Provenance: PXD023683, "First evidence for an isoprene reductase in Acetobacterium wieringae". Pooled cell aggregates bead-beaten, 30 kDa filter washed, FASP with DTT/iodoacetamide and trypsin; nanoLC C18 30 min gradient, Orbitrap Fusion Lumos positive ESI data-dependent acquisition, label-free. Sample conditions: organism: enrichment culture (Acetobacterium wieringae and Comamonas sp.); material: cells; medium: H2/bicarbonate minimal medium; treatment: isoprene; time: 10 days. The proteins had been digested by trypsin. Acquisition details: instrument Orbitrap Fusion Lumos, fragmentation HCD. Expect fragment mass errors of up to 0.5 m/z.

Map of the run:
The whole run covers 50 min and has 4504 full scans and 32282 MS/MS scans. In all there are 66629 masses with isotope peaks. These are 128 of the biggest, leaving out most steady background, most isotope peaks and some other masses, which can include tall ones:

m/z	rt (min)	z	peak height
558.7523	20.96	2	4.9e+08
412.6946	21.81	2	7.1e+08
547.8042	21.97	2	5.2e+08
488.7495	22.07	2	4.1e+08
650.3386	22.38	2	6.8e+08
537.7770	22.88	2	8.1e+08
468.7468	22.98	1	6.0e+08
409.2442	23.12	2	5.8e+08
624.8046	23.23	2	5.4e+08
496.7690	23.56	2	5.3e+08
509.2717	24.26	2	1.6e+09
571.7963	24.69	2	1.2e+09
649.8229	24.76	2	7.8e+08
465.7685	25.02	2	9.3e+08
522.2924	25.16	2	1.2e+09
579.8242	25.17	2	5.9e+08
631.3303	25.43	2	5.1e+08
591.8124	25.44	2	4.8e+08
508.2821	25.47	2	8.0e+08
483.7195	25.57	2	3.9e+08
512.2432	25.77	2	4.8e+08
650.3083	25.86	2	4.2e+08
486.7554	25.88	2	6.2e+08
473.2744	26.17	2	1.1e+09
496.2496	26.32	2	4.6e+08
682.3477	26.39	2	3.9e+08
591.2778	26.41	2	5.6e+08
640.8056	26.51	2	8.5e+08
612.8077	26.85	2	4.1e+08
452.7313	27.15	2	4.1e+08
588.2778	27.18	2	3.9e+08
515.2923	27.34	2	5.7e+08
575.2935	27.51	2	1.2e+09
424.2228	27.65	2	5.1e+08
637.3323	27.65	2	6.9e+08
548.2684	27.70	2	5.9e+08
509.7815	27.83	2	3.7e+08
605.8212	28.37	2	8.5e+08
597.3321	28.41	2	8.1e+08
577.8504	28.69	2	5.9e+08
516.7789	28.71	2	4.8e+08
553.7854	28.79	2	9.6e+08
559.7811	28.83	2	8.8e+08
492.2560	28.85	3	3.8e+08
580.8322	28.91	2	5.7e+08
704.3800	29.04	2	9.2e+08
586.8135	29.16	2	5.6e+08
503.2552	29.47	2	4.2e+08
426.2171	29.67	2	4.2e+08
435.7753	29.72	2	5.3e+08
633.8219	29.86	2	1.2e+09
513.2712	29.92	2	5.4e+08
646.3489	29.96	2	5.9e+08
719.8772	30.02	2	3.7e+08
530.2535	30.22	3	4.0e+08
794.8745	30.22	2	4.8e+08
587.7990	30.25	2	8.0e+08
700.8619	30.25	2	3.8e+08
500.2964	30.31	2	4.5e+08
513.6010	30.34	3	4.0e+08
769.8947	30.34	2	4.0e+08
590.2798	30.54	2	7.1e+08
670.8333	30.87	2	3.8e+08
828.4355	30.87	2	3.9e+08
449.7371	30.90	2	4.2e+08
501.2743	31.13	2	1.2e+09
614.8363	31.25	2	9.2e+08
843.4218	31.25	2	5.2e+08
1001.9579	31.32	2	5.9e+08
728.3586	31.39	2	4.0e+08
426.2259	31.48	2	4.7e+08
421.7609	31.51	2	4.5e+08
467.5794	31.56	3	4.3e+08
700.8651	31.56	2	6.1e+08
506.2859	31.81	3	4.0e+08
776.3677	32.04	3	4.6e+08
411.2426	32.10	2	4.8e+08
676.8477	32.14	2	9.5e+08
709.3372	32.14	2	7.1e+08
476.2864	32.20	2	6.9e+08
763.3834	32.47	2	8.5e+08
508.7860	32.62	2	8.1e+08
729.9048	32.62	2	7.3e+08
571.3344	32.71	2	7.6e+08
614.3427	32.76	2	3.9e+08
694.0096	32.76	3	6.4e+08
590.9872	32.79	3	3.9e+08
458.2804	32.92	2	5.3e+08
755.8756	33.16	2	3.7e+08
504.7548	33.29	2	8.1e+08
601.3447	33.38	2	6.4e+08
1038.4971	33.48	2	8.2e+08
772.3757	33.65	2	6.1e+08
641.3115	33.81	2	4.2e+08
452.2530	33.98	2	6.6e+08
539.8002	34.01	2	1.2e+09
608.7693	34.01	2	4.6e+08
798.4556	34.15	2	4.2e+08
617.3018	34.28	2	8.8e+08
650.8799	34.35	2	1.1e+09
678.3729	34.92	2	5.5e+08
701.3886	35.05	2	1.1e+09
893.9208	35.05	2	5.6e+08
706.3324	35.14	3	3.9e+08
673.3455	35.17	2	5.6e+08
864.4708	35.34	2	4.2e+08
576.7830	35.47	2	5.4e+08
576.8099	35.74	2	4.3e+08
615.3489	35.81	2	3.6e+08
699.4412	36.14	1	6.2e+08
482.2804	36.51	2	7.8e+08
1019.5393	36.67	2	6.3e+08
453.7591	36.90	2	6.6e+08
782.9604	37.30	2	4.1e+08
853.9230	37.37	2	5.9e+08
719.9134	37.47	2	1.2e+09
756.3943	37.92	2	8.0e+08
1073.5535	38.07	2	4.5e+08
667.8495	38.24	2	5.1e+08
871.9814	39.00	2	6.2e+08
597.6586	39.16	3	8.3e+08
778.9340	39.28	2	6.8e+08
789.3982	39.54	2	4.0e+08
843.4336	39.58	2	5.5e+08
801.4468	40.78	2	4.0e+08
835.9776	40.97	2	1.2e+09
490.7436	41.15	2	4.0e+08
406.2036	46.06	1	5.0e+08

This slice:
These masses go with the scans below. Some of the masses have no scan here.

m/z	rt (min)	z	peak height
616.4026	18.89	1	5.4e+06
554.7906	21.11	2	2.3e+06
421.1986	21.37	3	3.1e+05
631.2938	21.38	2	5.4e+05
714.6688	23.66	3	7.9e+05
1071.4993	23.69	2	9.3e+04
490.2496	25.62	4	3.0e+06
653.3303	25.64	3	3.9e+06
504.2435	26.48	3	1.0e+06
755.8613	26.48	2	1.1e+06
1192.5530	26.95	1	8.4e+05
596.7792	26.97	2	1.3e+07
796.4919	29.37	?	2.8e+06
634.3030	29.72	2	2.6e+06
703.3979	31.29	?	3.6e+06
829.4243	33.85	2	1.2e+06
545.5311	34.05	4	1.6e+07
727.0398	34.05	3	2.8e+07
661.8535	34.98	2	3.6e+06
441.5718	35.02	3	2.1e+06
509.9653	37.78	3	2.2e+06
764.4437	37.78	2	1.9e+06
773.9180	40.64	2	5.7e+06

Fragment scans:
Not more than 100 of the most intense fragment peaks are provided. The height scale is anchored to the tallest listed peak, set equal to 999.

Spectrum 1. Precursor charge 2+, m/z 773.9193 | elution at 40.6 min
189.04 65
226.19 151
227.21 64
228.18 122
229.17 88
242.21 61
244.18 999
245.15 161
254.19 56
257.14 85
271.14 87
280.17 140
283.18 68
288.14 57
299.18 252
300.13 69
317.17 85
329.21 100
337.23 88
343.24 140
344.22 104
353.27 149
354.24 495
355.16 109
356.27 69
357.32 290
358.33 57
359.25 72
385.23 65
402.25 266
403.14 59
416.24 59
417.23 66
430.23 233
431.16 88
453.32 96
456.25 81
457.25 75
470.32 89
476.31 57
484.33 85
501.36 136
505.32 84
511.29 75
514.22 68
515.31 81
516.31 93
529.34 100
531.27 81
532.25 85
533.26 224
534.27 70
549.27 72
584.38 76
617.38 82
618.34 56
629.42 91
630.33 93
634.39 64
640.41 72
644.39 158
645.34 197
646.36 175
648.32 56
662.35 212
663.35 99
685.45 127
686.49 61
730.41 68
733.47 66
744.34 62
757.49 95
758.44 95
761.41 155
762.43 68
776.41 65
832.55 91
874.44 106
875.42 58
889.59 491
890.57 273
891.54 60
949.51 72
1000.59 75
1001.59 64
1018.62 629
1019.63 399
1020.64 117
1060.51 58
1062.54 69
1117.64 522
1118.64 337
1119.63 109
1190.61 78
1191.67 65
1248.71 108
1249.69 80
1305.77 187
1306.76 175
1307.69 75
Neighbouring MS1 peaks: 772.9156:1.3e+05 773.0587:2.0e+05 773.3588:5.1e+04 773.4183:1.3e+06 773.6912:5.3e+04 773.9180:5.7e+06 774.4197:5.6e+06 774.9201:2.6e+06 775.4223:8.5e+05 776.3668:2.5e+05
Peak labels: 244.18 y(2)+, 1018.62 y(9)+, 1117.64 y(10)+, 889.59 y(8)+, 1019.63 y(9)+ isotope, 1118.64 y(10)+ isotope, 357.32 y(3)+, 890.57 y(8)+ isotope, 402.25 a(5)+, 299.18 b(4)+, 430.23 b(5)+, 1305.77 y(12)+, 1306.76 y(12)+ isotope, 226.19 y(2)-H2O+, 501.36 a(6)+, 685.45 y(6)+, 1248.71 y(11)+, 529.34 b(6)+, 453.32 y(4)-NH3+, 630.33 a(7)+, 832.55 y(7)+, 470.32 y(4)+, 431.16 b(5)+ isotope, 271.14 a(4)+, 1249.69 y(11)+ isotope, 1190.61 b(12)+, 584.38 y(5)+, 511.29 b(6)-H2O+, 1000.59 y(9)-H2O+, 640.41 b(7)-H2O+, 1191.67 b(12)+ isotope, 686.49 y(6)+ isotope, 242.21 b(3)+, 1060.51 b(11)-NH3+, 358.33 y(3)+ isotope
Likeliest peptide: AGLGMVEGFTNIIPK - almost certain, 99%

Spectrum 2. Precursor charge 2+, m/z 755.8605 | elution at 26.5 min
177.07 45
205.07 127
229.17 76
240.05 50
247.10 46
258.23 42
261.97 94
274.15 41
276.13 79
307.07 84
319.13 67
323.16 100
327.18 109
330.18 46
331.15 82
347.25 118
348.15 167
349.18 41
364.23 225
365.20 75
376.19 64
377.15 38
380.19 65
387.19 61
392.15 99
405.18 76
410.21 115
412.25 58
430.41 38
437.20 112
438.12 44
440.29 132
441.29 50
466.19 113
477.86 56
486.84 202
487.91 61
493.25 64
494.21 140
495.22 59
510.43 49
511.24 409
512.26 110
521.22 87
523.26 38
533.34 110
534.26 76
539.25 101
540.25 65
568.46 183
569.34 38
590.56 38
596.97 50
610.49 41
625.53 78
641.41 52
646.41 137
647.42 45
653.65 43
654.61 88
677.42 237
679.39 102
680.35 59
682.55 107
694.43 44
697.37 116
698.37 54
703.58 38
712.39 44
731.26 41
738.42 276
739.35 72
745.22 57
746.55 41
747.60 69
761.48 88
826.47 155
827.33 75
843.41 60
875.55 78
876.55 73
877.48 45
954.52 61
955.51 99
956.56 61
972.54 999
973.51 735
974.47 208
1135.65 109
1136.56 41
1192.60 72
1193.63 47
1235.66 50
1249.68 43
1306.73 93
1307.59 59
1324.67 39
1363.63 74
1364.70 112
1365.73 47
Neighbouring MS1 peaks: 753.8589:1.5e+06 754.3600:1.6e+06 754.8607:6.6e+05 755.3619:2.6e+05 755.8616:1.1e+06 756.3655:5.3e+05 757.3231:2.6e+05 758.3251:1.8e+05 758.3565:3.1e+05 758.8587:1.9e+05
Peak labels: 972.54 y(8)+, 973.51 y(8)+ isotope, 511.24 a(6)+, 486.84 y(8)++, 568.46 y(9)++, 348.15 a(5)+, 646.41 y(5)+, 205.07 b(2)+, 1364.70 b(13)+, 533.34 y(4)+, 1135.65 y(9)+, 682.55 y(13)++, 539.25 b(6)+, 955.51 y(8)-NH3+, 1306.73 y(12)+, 761.48 y(6)+, 521.22 b(6)-H2O+, 276.13 y(2)+, 875.55 y(7)+, 405.18 y(3)+, 1363.63 y(13)+, 1192.60 y(10)+, 319.13 b(4)+, 376.19 b(5)+, 954.52 y(8)-H2O+, 956.56 y(8)-NH3+ isotope, 387.19 y(3)-H2O+, 1307.59 y(12)+ isotope, 1235.66 b(12)+, 1365.73 b(13)+ isotope, 1193.63 y(10)+ isotope, 177.07 a(2)+, 647.42 y(5)+ isotope, 1249.68 y(11)+, 258.23 y(2)-H2O+, 1136.56 y(9)+ isotope
Likeliest peptide: FGGGGYPNDLKEEK - almost certain, 99%

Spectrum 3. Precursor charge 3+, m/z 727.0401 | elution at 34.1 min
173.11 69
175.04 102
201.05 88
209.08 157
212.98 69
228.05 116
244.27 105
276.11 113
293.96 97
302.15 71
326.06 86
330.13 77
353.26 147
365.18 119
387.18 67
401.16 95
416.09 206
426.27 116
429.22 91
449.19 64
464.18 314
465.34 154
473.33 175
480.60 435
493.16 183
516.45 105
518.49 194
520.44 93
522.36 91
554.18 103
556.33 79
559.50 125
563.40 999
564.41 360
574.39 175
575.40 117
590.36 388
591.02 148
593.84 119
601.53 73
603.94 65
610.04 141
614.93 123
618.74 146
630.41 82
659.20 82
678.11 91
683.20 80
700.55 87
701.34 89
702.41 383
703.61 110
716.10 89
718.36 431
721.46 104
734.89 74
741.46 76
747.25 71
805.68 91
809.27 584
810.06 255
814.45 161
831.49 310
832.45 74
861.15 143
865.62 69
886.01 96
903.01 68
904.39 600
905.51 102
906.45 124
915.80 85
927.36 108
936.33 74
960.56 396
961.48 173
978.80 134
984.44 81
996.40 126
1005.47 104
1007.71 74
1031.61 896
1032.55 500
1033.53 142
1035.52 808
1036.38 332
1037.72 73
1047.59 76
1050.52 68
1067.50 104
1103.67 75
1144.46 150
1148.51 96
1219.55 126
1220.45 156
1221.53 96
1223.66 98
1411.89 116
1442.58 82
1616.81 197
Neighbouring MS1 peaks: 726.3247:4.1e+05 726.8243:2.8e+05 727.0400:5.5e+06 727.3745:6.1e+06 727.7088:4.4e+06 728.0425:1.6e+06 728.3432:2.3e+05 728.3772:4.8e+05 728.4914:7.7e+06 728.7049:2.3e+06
Peak labels: 563.40 b(6)+, 1031.61 y(9)+, 1035.52 b(10)+, 904.39 b(9)+, 809.27 y(14)++, 1032.55 y(9)+ isotope, 718.36 y(6)+, 960.56 y(8)+, 590.36 y(5)+, 564.41 b(6)+ isotope, 1036.38 b(10)+ isotope, 464.18 b(5)+, 831.49 y(7)+, 1616.81 y(14)+, 518.49 b(10)++, 961.48 y(8)+ isotope, 814.45 y(7)-NH3+, 1219.55 b(12)+, 228.05 b(3)+, 276.11 y(2)+, 927.36 y(16)++, 516.45 y(9)++, 1005.47 y(18)++, 905.51 b(9)+ isotope, 1148.51 b(11)+, 701.34 y(6)-NH3+, 832.45 y(7)+ isotope, 601.53 b(12)-H2O++, 387.18 y(3)-NH3+
Likeliest peptide: VAGVHVPDEMIAELQADKEK - almost certain, 99%

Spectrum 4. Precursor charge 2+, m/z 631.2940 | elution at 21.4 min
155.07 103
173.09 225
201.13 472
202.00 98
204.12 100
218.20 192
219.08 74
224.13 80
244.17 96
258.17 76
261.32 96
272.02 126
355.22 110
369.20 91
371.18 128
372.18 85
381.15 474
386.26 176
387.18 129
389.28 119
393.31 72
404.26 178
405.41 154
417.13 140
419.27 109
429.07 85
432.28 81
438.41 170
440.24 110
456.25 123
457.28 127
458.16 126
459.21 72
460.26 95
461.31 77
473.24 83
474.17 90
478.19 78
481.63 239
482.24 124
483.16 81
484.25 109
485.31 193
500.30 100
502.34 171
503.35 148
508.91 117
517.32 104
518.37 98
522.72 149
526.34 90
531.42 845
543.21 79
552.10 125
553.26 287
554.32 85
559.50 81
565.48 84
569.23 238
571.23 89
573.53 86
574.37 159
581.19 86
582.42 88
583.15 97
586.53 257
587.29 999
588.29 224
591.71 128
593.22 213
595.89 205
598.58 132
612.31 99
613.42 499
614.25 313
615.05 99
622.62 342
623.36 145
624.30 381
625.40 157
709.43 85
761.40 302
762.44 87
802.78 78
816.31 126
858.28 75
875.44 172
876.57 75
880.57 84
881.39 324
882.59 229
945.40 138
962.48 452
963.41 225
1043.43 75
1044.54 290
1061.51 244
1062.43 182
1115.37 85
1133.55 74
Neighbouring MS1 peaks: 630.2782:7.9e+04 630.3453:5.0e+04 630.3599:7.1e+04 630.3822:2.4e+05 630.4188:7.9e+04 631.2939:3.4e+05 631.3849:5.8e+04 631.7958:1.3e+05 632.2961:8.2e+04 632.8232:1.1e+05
Peak labels: 531.42 y(10)++, 381.15 y(3)+, 201.13 b(2)+, 962.48 y(9)+, 624.30 y(6)+, 622.62 precursor-H2O++, 881.39 b(9)+, 761.40 y(7)+, 1044.54 b(10)+ or y(10)-NH3+, 553.26 y(5)+, 1061.51 y(10)+, 173.09 a(2)+, 963.41 y(9)+ isotope, 595.89 y(11)++, 218.20 y(2)+, 1062.43 y(10)+ isotope, 875.44 y(8)+, 438.41 y(8)++, 625.40 y(6)+ isotope, 945.40 y(9)-NH3+, 387.18 b(4)+, 484.25 b(5)-NH3+, 369.20 b(4)-H2O+, 762.44 y(7)+ isotope, 709.43 b(7)+, 554.32 y(5)+ isotope, 473.24 a(5)+, 478.19 y(4)-H2O+, 876.57 y(8)+ isotope, 1043.43 y(10)-H2O+, 858.28 y(8)-NH3+
Likeliest peptide: AEVSNHAGDYAK - almost certain, 99%

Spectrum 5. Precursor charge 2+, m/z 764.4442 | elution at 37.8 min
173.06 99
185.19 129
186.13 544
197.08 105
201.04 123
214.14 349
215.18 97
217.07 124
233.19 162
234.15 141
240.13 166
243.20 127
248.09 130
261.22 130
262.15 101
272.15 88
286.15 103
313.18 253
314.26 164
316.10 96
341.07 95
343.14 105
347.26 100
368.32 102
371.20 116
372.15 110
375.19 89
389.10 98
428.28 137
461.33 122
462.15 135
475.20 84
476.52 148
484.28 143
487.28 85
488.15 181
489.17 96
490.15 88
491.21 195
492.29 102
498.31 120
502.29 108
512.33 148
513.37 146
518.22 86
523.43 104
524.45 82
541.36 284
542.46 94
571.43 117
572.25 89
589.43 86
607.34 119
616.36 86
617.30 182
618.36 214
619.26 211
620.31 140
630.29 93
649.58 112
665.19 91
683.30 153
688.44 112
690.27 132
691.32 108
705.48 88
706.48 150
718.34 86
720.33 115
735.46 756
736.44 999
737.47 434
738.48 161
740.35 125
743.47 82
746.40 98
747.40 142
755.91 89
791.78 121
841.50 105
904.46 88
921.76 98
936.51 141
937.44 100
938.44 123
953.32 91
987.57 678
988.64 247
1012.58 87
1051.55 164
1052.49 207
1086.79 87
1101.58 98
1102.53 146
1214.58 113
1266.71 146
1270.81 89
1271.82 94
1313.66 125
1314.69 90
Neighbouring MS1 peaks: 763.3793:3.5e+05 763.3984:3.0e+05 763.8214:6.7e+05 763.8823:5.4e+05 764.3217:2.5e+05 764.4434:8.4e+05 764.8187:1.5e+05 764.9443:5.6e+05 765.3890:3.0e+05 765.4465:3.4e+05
Peak labels: 987.57 y(9)+, 541.36 b(5)+, 988.64 y(9)+ isotope, 240.13 b(2)-H2O+, 428.28 b(4)+, 248.09 y(2)+, 607.34 y(5)+, 371.20 b(3)+, 720.33 y(6)+, 523.43 b(5)-H2O+, 542.46 b(5)+ isotope, 1270.81 y(12)+
Likeliest peptide: KELGIPVAIMLDTK - almost certain, 99%

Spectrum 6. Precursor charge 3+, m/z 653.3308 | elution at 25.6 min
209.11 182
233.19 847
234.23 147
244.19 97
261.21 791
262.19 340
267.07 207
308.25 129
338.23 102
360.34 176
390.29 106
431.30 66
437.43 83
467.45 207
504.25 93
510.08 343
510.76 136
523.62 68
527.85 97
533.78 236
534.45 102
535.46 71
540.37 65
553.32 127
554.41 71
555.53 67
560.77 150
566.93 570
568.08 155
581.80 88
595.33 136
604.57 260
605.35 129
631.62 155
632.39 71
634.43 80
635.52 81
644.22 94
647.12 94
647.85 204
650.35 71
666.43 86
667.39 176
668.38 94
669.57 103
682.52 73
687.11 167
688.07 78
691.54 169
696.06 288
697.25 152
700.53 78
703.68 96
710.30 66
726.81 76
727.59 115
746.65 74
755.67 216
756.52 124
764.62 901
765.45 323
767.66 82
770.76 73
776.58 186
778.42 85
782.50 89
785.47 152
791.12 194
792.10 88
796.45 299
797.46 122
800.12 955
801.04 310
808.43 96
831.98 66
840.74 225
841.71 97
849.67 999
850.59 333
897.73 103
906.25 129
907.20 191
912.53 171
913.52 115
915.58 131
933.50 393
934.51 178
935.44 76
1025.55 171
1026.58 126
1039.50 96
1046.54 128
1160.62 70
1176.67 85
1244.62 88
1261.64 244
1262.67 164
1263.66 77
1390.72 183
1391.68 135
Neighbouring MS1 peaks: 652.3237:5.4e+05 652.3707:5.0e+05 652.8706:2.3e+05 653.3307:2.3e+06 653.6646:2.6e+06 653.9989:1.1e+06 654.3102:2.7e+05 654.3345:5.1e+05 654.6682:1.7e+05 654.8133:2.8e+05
Peak labels: 849.67 y(14)++, 800.12 y(13)++, 764.62 y(12)++, 233.19 a(2)+, 261.21 b(2)+, 566.93 y(14)+++, 933.50 y(7)+, 510.08 y(12)+++, 262.19 y(2)+, 796.45 y(6)+, 696.06 y(11)++, 1261.64 y(10)+, 467.45 y(7)++, 1390.72 y(11)+, 934.51 y(7)+ isotope, 360.34 b(3)+, 667.39 y(5)+, 912.53 b(8)+, 1025.55 b(9)+, 1262.67 y(10)+ isotope, 631.62 y(10)++, 1391.68 y(11)+ isotope, 906.25 y(15)++, 1046.54 y(8)+, 553.32 y(4)+, 1026.58 b(9)+ isotope, 797.46 y(6)+ isotope, 913.52 b(8)+ isotope, 390.29 y(3)+, 703.68 b(12)++, 668.38 y(5)+ isotope, 581.80 b(10)++, 1244.62 y(10)-NH3+, 778.42 y(6)-H2O+, 650.35 y(5)-NH3+, 1160.62 y(9)+, 431.30 b(4)+, 540.37 a(5)+
Likeliest peptide: FLVAHETNIHENYKDK - almost certain, 99%

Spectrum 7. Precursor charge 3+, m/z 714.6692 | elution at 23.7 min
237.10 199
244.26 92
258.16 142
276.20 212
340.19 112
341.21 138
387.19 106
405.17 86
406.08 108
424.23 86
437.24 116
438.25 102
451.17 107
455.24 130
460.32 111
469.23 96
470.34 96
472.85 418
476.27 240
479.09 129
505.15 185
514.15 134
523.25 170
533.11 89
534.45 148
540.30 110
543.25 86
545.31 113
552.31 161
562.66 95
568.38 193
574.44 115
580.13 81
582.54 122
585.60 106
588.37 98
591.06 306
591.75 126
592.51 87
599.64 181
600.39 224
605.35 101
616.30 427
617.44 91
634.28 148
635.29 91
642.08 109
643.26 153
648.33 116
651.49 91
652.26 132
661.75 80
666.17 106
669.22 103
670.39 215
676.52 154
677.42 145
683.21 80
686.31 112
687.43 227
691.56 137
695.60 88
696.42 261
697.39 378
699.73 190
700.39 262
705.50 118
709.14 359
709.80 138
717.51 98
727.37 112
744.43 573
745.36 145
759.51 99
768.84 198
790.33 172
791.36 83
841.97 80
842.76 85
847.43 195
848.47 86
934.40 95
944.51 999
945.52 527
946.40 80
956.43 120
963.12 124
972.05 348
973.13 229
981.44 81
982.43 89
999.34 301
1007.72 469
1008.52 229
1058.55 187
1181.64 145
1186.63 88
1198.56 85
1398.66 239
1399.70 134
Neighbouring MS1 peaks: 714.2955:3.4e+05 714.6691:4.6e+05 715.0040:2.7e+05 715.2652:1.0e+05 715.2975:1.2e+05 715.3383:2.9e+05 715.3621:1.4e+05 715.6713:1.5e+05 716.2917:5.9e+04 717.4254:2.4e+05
Peak labels: 944.51 y(9)+, 744.43 b(6)+, 945.52 y(9)+ isotope, 1007.72 y(18)++, 472.85 y(9)++, 972.05 y(17)++, 591.06 b(10)-H2O++, 476.27 y(4)+, 1398.66 y(13)+, 276.20 y(2)+, 847.43 y(8)+, 1058.55 y(10)+, 790.33 y(7)+, 745.36 b(6)+ isotope, 258.16 y(2)-H2O+, 1399.70 y(13)+ isotope, 956.43 b(8)+, 727.37 b(6)-NH3+, 460.32 b(4)+, 387.19 y(3)-H2O+, 605.35 y(5)+, 651.49 y(12)++, 1186.63 y(11)+, 405.17 y(3)+, 848.47 y(8)+ isotope, 1198.56 b(10)+, 791.36 y(7)+ isotope, 841.97 y(15)++
Likeliest peptide: KAMEFHPDKNPGNAEAEEK - almost certain, 99%

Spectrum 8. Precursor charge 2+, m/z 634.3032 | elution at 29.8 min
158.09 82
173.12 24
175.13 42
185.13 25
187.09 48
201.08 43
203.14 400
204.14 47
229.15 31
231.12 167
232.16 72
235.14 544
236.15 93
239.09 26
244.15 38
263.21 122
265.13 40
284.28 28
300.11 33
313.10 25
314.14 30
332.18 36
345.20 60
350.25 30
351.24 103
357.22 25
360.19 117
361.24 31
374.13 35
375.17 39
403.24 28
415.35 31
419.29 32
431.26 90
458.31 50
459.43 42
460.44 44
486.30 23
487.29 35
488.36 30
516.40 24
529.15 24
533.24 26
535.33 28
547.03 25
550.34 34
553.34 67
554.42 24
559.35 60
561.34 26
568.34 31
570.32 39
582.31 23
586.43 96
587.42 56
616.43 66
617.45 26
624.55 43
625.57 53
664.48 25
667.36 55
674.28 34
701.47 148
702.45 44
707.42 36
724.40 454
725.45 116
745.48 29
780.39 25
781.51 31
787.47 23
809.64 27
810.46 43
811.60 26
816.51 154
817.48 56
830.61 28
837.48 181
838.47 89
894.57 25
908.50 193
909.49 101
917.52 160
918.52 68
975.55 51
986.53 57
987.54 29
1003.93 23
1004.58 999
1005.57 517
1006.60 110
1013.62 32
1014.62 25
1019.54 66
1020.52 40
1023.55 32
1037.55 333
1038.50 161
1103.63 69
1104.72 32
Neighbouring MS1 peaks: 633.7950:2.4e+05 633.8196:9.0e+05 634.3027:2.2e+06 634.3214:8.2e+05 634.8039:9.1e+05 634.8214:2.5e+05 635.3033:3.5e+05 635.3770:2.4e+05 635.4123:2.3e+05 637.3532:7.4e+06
Peak labels: 724.40 y(7)+, 203.14 a(2)+, 1037.55 y(10)+, 908.50 y(9)+, 837.48 y(8)+, 231.12 b(2)+, 1038.50 y(10)+ isotope, 917.52 b(9)+, 360.19 b(3)+, 725.45 y(7)+ isotope, 351.24 y(3)+, 909.49 y(9)+ isotope, 431.26 b(4)+, 838.47 y(8)+ isotope, 1103.63 b(11)-H2O+, 918.52 b(9)+ isotope, 553.34 y(5)+, 1019.54 y(10)-H2O+, 667.36 y(6)+, 332.18 a(3)+, 1104.72 b(11)-H2O+ isotope, 361.24 b(3)+ isotope, 535.33 y(5)-H2O+, 403.24 a(4)+, 516.40 a(5)+, 554.42 y(5)+ isotope
Likeliest peptide: MVEAIGNSDGFK - almost certain, 98%

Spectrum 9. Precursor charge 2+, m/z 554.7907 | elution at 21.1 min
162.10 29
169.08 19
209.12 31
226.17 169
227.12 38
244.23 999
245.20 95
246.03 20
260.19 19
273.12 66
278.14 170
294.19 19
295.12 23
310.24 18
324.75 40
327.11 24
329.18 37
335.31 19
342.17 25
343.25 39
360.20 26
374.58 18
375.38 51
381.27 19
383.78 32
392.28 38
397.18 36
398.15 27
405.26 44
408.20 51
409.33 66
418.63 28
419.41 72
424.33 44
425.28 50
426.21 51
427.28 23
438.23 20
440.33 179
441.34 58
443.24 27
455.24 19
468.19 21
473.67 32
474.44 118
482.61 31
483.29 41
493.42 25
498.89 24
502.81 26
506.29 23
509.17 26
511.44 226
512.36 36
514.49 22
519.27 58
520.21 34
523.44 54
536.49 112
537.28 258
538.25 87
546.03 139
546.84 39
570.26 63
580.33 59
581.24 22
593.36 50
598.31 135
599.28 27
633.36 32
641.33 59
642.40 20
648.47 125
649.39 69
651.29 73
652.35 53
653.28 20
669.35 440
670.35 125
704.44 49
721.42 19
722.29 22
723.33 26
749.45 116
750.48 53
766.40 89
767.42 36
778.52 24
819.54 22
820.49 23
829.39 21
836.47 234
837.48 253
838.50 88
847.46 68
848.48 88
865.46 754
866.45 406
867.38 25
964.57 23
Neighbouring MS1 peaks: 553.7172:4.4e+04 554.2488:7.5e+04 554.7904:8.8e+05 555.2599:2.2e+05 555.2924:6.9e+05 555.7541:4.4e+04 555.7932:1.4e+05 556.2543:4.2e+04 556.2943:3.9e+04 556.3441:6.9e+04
Peak labels: 244.23 y(2)+, 865.46 b(9)+, 669.35 b(7)+, 866.45 b(9)+ isotope, 837.48 a(9)+, 836.47 y(8)+, 511.44 y(5)+ or y(10)++, 440.33 y(4)+, 226.17 y(2)-H2O+, 546.03 precursor-H2O++, 598.31 b(6)+, 648.47 y(6)+, 670.35 b(7)+ isotope, 749.45 y(7)+, 766.40 b(8)+, 848.48 b(9)-NH3+, 651.29 b(7)-H2O+, 649.39 y(6)+ isotope, 847.46 b(9)-H2O+, 273.12 b(3)+, 580.33 b(6)-H2O+, 441.34 y(4)+ isotope, 750.48 y(7)+ isotope, 767.42 b(8)+ isotope, 443.24 b(5)-H2O+, 599.28 b(6)+ isotope, 360.20 b(4)+, 342.17 b(4)-H2O+, 964.57 y(9)+
Likeliest peptide: SGQSTHAPVPK - almost certain, 99%

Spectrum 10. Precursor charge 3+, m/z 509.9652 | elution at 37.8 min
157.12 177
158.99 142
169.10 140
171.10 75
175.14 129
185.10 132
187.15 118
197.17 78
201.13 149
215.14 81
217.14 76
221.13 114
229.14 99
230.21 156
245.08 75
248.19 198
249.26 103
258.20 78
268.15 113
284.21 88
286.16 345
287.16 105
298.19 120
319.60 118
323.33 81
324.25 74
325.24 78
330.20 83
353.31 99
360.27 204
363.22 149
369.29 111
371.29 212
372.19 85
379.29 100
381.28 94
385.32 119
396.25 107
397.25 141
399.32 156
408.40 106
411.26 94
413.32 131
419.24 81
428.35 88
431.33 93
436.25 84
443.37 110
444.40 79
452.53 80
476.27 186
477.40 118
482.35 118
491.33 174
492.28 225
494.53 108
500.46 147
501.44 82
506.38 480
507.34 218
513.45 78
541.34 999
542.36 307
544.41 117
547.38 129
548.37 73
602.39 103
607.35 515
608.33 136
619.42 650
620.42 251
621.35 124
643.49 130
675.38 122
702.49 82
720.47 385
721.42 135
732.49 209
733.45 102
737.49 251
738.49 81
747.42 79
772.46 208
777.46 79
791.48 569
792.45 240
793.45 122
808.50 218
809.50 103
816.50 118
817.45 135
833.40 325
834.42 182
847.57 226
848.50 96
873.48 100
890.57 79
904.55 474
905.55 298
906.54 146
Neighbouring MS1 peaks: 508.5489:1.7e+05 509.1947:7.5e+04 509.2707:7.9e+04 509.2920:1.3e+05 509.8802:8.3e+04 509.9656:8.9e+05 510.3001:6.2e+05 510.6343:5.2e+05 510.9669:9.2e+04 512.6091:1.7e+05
The same neutral mass as scan 5, in a different charge state and at about the same time. Recurring here: that scan's b(3)+, b(4)+, b(5)+, y(2)+, y(5)+ and y(6)+.
Peak labels: 541.34 b(5)+, 791.48 y(7)+, 607.35 y(5)+, 720.47 y(6)+, 542.36 b(5)+ isotope, 737.49 b(7)+, 792.45 y(7)+ isotope, 808.50 b(8)+, 371.29 b(3)+, 248.19 y(2)+, 476.27 y(4)+, 230.21 a(2)+ or y(2)-H2O+, 363.22 y(3)+, 608.33 y(5)+ isotope, 721.42 y(6)+ isotope, 369.29 b(7)++, 494.53 y(9)++, 809.50 b(8)+ isotope, 411.26 b(4)-NH3+, 428.35 b(4)+, 738.49 b(7)+ isotope, 452.53 b(9)-H2O++, 890.57 y(8)+, 258.20 b(2)+, 513.45 a(5)+
Likeliest peptide: KELGIPVAIMLDTK - almost certain, 99%

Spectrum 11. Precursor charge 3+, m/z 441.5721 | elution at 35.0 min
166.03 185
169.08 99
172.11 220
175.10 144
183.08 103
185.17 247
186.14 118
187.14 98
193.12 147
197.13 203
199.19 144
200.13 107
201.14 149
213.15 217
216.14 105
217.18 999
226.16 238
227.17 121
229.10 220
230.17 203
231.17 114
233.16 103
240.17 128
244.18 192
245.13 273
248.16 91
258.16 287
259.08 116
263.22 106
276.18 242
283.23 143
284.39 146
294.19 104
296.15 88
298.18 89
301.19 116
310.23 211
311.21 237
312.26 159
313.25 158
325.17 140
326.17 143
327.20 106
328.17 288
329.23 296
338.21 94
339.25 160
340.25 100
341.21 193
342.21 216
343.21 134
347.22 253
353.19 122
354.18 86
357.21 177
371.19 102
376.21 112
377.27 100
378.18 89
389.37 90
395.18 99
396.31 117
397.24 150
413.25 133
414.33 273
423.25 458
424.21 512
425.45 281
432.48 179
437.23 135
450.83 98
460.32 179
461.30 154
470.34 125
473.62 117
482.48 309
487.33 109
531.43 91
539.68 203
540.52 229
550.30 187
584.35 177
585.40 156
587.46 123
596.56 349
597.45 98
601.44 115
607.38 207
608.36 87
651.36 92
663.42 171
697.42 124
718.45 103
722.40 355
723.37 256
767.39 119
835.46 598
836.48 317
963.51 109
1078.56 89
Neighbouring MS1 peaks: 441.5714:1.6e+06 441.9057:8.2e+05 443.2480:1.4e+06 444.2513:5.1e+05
Peak labels: 217.18 a(2)+, 835.46 y(7)+, 423.25 b(7)-H2O++, 722.40 y(6)+, 596.56 y(10)++, 836.48 y(7)+ isotope, 482.48 y(8)++, 329.23 y(3)-H2O+, 258.16 y(2)-H2O+, 245.13 b(2)+, 347.22 y(3)+, 276.18 y(2)+, 342.21 b(3)-H2O+, 607.38 y(5)+, 460.32 y(4)+, 432.48 b(7)++, 301.19 b(5)++, 601.44 b(5)+, 963.51 y(8)+, 1078.56 y(9)+, 608.36 y(5)+ isotope
Likeliest peptide: MLDKLDFLAEK - almost certain, 99%

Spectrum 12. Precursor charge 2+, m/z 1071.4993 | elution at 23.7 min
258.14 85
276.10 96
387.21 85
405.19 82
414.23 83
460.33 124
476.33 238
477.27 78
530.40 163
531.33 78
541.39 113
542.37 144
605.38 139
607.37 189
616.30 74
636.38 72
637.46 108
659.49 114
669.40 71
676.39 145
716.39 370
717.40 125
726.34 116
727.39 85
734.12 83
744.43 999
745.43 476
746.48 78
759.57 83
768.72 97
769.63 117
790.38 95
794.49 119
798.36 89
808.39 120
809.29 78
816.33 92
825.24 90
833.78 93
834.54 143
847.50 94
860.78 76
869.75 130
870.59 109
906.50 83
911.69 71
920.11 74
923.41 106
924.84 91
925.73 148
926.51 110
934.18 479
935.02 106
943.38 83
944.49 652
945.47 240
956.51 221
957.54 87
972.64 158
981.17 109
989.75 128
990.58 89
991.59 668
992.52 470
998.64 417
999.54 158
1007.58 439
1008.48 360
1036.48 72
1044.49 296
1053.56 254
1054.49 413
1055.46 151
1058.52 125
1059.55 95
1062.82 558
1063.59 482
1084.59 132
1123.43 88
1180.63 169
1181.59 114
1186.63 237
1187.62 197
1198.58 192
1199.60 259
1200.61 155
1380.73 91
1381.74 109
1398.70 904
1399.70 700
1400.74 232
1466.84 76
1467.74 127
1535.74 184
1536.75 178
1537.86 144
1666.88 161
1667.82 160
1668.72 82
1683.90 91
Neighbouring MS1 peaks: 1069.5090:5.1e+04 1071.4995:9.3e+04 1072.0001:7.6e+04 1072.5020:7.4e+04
Same neutral mass as scan 7, at another charge and at about the same time. Shared peaks include scan 7's y(5)+, y(7)+, y(8)+, y(9)+, y(10)+, y(11)+, y(13)+ and y(18)++.
Peak labels: 744.43 b(6)+, 1398.70 y(13)+, 1399.70 y(13)+ isotope, 944.49 y(9)+, 1062.82 precursor-H2O++, 934.18 b(17)++, 745.43 b(6)+ isotope, 1007.58 y(18)++, 998.64 b(18)++ or y(18)-H2O++, 716.39 a(6)+, 945.47 y(9)+ isotope, 476.33 y(4)+, 1186.63 y(11)+, 956.51 b(8)+, 1187.62 y(11)+ isotope, 1198.58 b(10)+, 607.37 b(5)+, 1535.74 y(14)+, 1536.75 y(14)+ isotope, 1180.63 b(10)-H2O+, 1666.88 b(15)+, 1667.82 b(15)+ isotope, 676.39 y(6)+, 605.38 y(5)+, 1084.59 b(9)+, 1058.52 y(10)+, 460.33 b(4)+, 726.34 b(6)-H2O+, 276.10 y(2)+, 1059.55 y(10)+ isotope, 790.38 y(7)+, 847.50 y(8)+, 1380.73 y(13)-H2O+, 957.54 b(8)+ isotope, 387.21 y(3)-H2O+, 906.50 y(16)++, 405.19 y(3)+, 477.27 y(4)+ isotope, 1466.84 b(13)+
Likeliest peptide: KAMEFHPDKNPGNAEAEEK - almost certain, 99%

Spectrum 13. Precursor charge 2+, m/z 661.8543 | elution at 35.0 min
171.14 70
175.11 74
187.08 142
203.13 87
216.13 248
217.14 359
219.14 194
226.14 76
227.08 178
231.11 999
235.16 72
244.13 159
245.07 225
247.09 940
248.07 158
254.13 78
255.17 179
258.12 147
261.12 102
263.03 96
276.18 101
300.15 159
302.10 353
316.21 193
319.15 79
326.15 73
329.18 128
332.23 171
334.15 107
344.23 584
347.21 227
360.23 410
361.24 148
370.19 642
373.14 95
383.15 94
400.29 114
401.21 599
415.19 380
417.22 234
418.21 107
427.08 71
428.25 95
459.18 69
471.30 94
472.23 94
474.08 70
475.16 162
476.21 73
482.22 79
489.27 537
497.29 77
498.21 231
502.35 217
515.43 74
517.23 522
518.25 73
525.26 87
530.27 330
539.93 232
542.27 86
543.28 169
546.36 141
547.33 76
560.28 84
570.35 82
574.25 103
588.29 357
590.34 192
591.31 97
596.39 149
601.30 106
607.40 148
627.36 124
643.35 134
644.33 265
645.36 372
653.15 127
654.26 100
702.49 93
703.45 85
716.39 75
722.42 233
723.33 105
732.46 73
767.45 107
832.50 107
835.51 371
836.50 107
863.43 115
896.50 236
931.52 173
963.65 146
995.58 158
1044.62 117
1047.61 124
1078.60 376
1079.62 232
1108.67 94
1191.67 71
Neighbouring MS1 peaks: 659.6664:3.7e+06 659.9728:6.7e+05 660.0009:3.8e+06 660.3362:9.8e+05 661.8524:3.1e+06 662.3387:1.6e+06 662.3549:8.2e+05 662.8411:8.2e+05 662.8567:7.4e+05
The same neutral mass as scan 11, in a different charge state and at about the same time. Shared peaks include that scan's y(3)+, y(5)+, y(6)+, y(7)+, y(8)+, y(8)++, y(9)+ and y(10)++.
Peak labels: 360.23 b(3)+, 1078.60 y(9)+, 835.51 y(7)+, 217.14 a(2)+, 722.42 y(6)+, 539.93 y(9)++, 1079.62 y(9)+ isotope, 347.21 y(3)+, 245.07 b(2)+, 590.34 y(5)-NH3+, 227.08 b(2)-H2O+, 332.23 a(3)+, 596.39 y(10)++, 607.40 y(5)+, 963.65 y(8)+, 329.18 y(3)-H2O+, 653.15 precursor-H2O++, 1047.61 b(9)+, 863.43 b(7)+, 836.50 y(7)+ isotope, 601.30 b(5)+, 723.33 y(6)+ isotope, 276.18 y(2)+, 591.31 y(5)-NH3+ isotope, 471.30 b(4)-NH3+, 482.22 y(8)++, 716.39 b(6)+, 1191.67 y(10)+
Likeliest peptide: MLDKLDFLAEK - almost certain, 99%

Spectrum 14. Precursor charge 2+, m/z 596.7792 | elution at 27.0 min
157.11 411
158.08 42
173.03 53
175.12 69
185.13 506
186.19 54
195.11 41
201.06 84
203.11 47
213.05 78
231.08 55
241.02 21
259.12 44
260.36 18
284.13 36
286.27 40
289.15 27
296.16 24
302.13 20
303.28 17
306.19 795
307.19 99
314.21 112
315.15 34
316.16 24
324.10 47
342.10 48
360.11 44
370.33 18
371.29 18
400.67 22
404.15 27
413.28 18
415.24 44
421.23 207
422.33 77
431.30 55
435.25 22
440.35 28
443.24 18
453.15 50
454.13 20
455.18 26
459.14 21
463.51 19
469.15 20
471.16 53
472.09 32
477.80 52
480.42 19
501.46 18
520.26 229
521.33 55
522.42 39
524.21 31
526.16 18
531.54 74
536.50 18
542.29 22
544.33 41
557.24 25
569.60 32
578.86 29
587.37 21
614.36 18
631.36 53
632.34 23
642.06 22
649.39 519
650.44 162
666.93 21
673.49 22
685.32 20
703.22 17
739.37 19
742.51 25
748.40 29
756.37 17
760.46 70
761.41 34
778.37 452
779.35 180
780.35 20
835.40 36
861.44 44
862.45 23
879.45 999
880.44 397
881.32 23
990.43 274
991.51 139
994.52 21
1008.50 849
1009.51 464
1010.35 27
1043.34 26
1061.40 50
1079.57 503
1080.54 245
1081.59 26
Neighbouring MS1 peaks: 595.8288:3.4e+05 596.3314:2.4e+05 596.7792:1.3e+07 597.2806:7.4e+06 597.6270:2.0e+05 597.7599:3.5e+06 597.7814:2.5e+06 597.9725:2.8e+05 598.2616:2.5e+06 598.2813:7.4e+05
Peak labels: 879.45 y(7)+, 1008.50 y(8)+, 306.19 y(2)+, 649.39 y(5)+, 185.13 b(2)+, 1079.57 y(9)+, 1009.51 y(8)+ isotope, 778.37 y(6)+, 157.11 a(2)+ or y(1)-H2O+, 880.44 y(7)+ isotope, 990.43 y(8)-H2O+, 1080.54 y(9)+ isotope, 520.26 y(4)+, 421.23 y(3)+, 779.35 y(6)+ isotope, 650.44 y(5)+ isotope, 991.51 y(8)-H2O+ isotope, 314.21 b(3)+, 422.33 y(3)+ isotope, 760.46 y(6)-H2O+, 175.12 y(1)+, 521.33 y(4)+ isotope, 631.36 y(5)-H2O+, 1061.40 y(9)-H2O+, 861.44 y(7)-H2O+, 415.24 b(4)+, 544.33 b(5)+, 286.27 a(3)+, 289.15 y(2)-NH3+, 404.15 y(3)-NH3+, 296.16 b(3)-H2O+, 673.49 b(6)+
Likeliest peptide: LAETEEVDMR - almost certain, 99%

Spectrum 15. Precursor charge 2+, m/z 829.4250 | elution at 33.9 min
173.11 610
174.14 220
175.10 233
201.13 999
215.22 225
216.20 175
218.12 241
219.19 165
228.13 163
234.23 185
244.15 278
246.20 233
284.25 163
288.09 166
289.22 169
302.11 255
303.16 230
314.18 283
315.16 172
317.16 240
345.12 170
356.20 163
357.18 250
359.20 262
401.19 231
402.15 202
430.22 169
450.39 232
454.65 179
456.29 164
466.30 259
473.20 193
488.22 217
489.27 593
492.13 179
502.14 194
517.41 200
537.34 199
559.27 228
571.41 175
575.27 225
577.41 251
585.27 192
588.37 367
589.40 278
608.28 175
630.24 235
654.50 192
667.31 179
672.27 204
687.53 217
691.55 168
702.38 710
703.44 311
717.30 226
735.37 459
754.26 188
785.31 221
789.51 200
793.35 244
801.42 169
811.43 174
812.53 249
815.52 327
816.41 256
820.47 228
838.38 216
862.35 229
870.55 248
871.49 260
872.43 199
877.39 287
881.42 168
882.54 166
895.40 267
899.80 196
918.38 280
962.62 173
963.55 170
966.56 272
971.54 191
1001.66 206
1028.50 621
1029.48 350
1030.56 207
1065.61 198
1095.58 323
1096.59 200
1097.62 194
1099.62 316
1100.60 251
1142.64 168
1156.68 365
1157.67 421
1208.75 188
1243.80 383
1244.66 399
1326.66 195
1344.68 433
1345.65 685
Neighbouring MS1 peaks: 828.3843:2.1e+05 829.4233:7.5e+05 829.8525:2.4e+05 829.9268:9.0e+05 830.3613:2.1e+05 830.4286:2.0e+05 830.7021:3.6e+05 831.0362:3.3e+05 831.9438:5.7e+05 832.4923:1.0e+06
Peak labels: 201.13 b(2)+, 1028.50 y(10)+, 173.11 a(2)+, 1344.68 y(14)+, 1243.80 y(13)+, 1156.68 y(12)+, 1029.48 y(10)+ isotope, 1099.62 y(11)+, 314.18 b(3)+, 466.30 y(4)+, 1100.60 y(11)+ isotope, 870.55 y(8)+, 218.12 y(2)+, 630.24 b(7)+, 559.27 b(6)+, 820.47 precursor-H2O++, 687.53 b(8)+, 537.34 y(5)+, 502.14 b(5)+, 971.54 y(9)+
Likeliest peptide: TVITSGAGTGFEATFAK - almost certain, 99%

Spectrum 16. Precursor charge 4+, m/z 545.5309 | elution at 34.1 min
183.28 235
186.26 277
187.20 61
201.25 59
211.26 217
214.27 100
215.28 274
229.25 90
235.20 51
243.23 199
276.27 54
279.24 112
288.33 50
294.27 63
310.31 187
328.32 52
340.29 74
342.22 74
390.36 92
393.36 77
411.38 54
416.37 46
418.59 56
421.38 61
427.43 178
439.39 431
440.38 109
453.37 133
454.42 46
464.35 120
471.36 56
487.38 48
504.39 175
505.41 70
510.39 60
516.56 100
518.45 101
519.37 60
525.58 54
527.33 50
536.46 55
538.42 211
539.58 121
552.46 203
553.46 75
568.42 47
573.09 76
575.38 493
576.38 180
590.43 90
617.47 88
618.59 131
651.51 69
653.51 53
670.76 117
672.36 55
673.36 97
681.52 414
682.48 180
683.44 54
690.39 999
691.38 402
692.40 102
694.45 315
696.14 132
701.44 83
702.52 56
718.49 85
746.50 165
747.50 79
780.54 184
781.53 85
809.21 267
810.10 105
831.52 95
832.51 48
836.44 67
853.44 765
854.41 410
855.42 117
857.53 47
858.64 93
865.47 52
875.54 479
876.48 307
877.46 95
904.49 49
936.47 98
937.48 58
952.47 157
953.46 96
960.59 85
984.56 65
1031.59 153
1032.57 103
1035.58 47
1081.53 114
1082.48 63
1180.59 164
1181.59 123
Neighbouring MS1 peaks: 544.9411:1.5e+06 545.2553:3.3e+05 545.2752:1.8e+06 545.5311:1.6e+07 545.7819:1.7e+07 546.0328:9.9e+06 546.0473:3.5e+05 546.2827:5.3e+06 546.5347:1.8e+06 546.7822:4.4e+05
The same neutral mass as scan 3, at another charge and at about the same time. The peaks in common include that scan's y(2)+, y(5)+, y(6)+, y(7)+, y(8)+, y(9)+, y(9)++ and y(14)++.
Peak labels: 809.21 y(14)++, 952.47 b(18)++, 1031.59 y(9)+, 618.59 y(16)+++, 464.35 b(5)+, 1032.57 y(9)+ isotope, 518.45 b(10)++, 516.56 y(9)++, 831.52 y(7)+, 858.64 y(15)++, 590.43 y(5)+, 960.59 y(8)+, 718.49 y(6)+, 701.44 y(6)-NH3+, 276.27 y(2)+, 904.49 b(9)+, 832.51 y(7)+ isotope, 1035.58 b(10)+, 416.37 y(7)++
Likeliest peptide: VAGVHVPDEMIAELQADKEK - highly likely, 90%

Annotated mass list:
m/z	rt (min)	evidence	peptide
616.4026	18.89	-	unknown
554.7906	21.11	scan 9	SGQSTHAPVPK
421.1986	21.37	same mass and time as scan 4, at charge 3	AEVSNHAGDYAK
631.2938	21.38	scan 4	AEVSNHAGDYAK
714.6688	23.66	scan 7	KAMEFHPDKNPGNAEAEEK
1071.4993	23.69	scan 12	KAMEFHPDKNPGNAEAEEK
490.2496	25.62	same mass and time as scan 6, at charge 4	FLVAHETNIHENYKDK
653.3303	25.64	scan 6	FLVAHETNIHENYKDK
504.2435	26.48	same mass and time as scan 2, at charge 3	FGGGGYPNDLKEEK
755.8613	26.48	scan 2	FGGGGYPNDLKEEK
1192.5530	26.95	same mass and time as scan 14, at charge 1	LAETEEVDMR
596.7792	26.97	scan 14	LAETEEVDMR
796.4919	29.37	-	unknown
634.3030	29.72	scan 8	MVEAIGNSDGFK
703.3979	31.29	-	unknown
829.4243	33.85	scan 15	TVITSGAGTGFEATFAK
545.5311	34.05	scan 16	VAGVHVPDEMIAELQADKEK
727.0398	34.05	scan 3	VAGVHVPDEMIAELQADKEK
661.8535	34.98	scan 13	MLDKLDFLAEK
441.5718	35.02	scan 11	MLDKLDFLAEK
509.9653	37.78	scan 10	KELGIPVAIMLDTK
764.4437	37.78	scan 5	KELGIPVAIMLDTK
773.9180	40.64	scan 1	AGLGMVEGFTNIIPK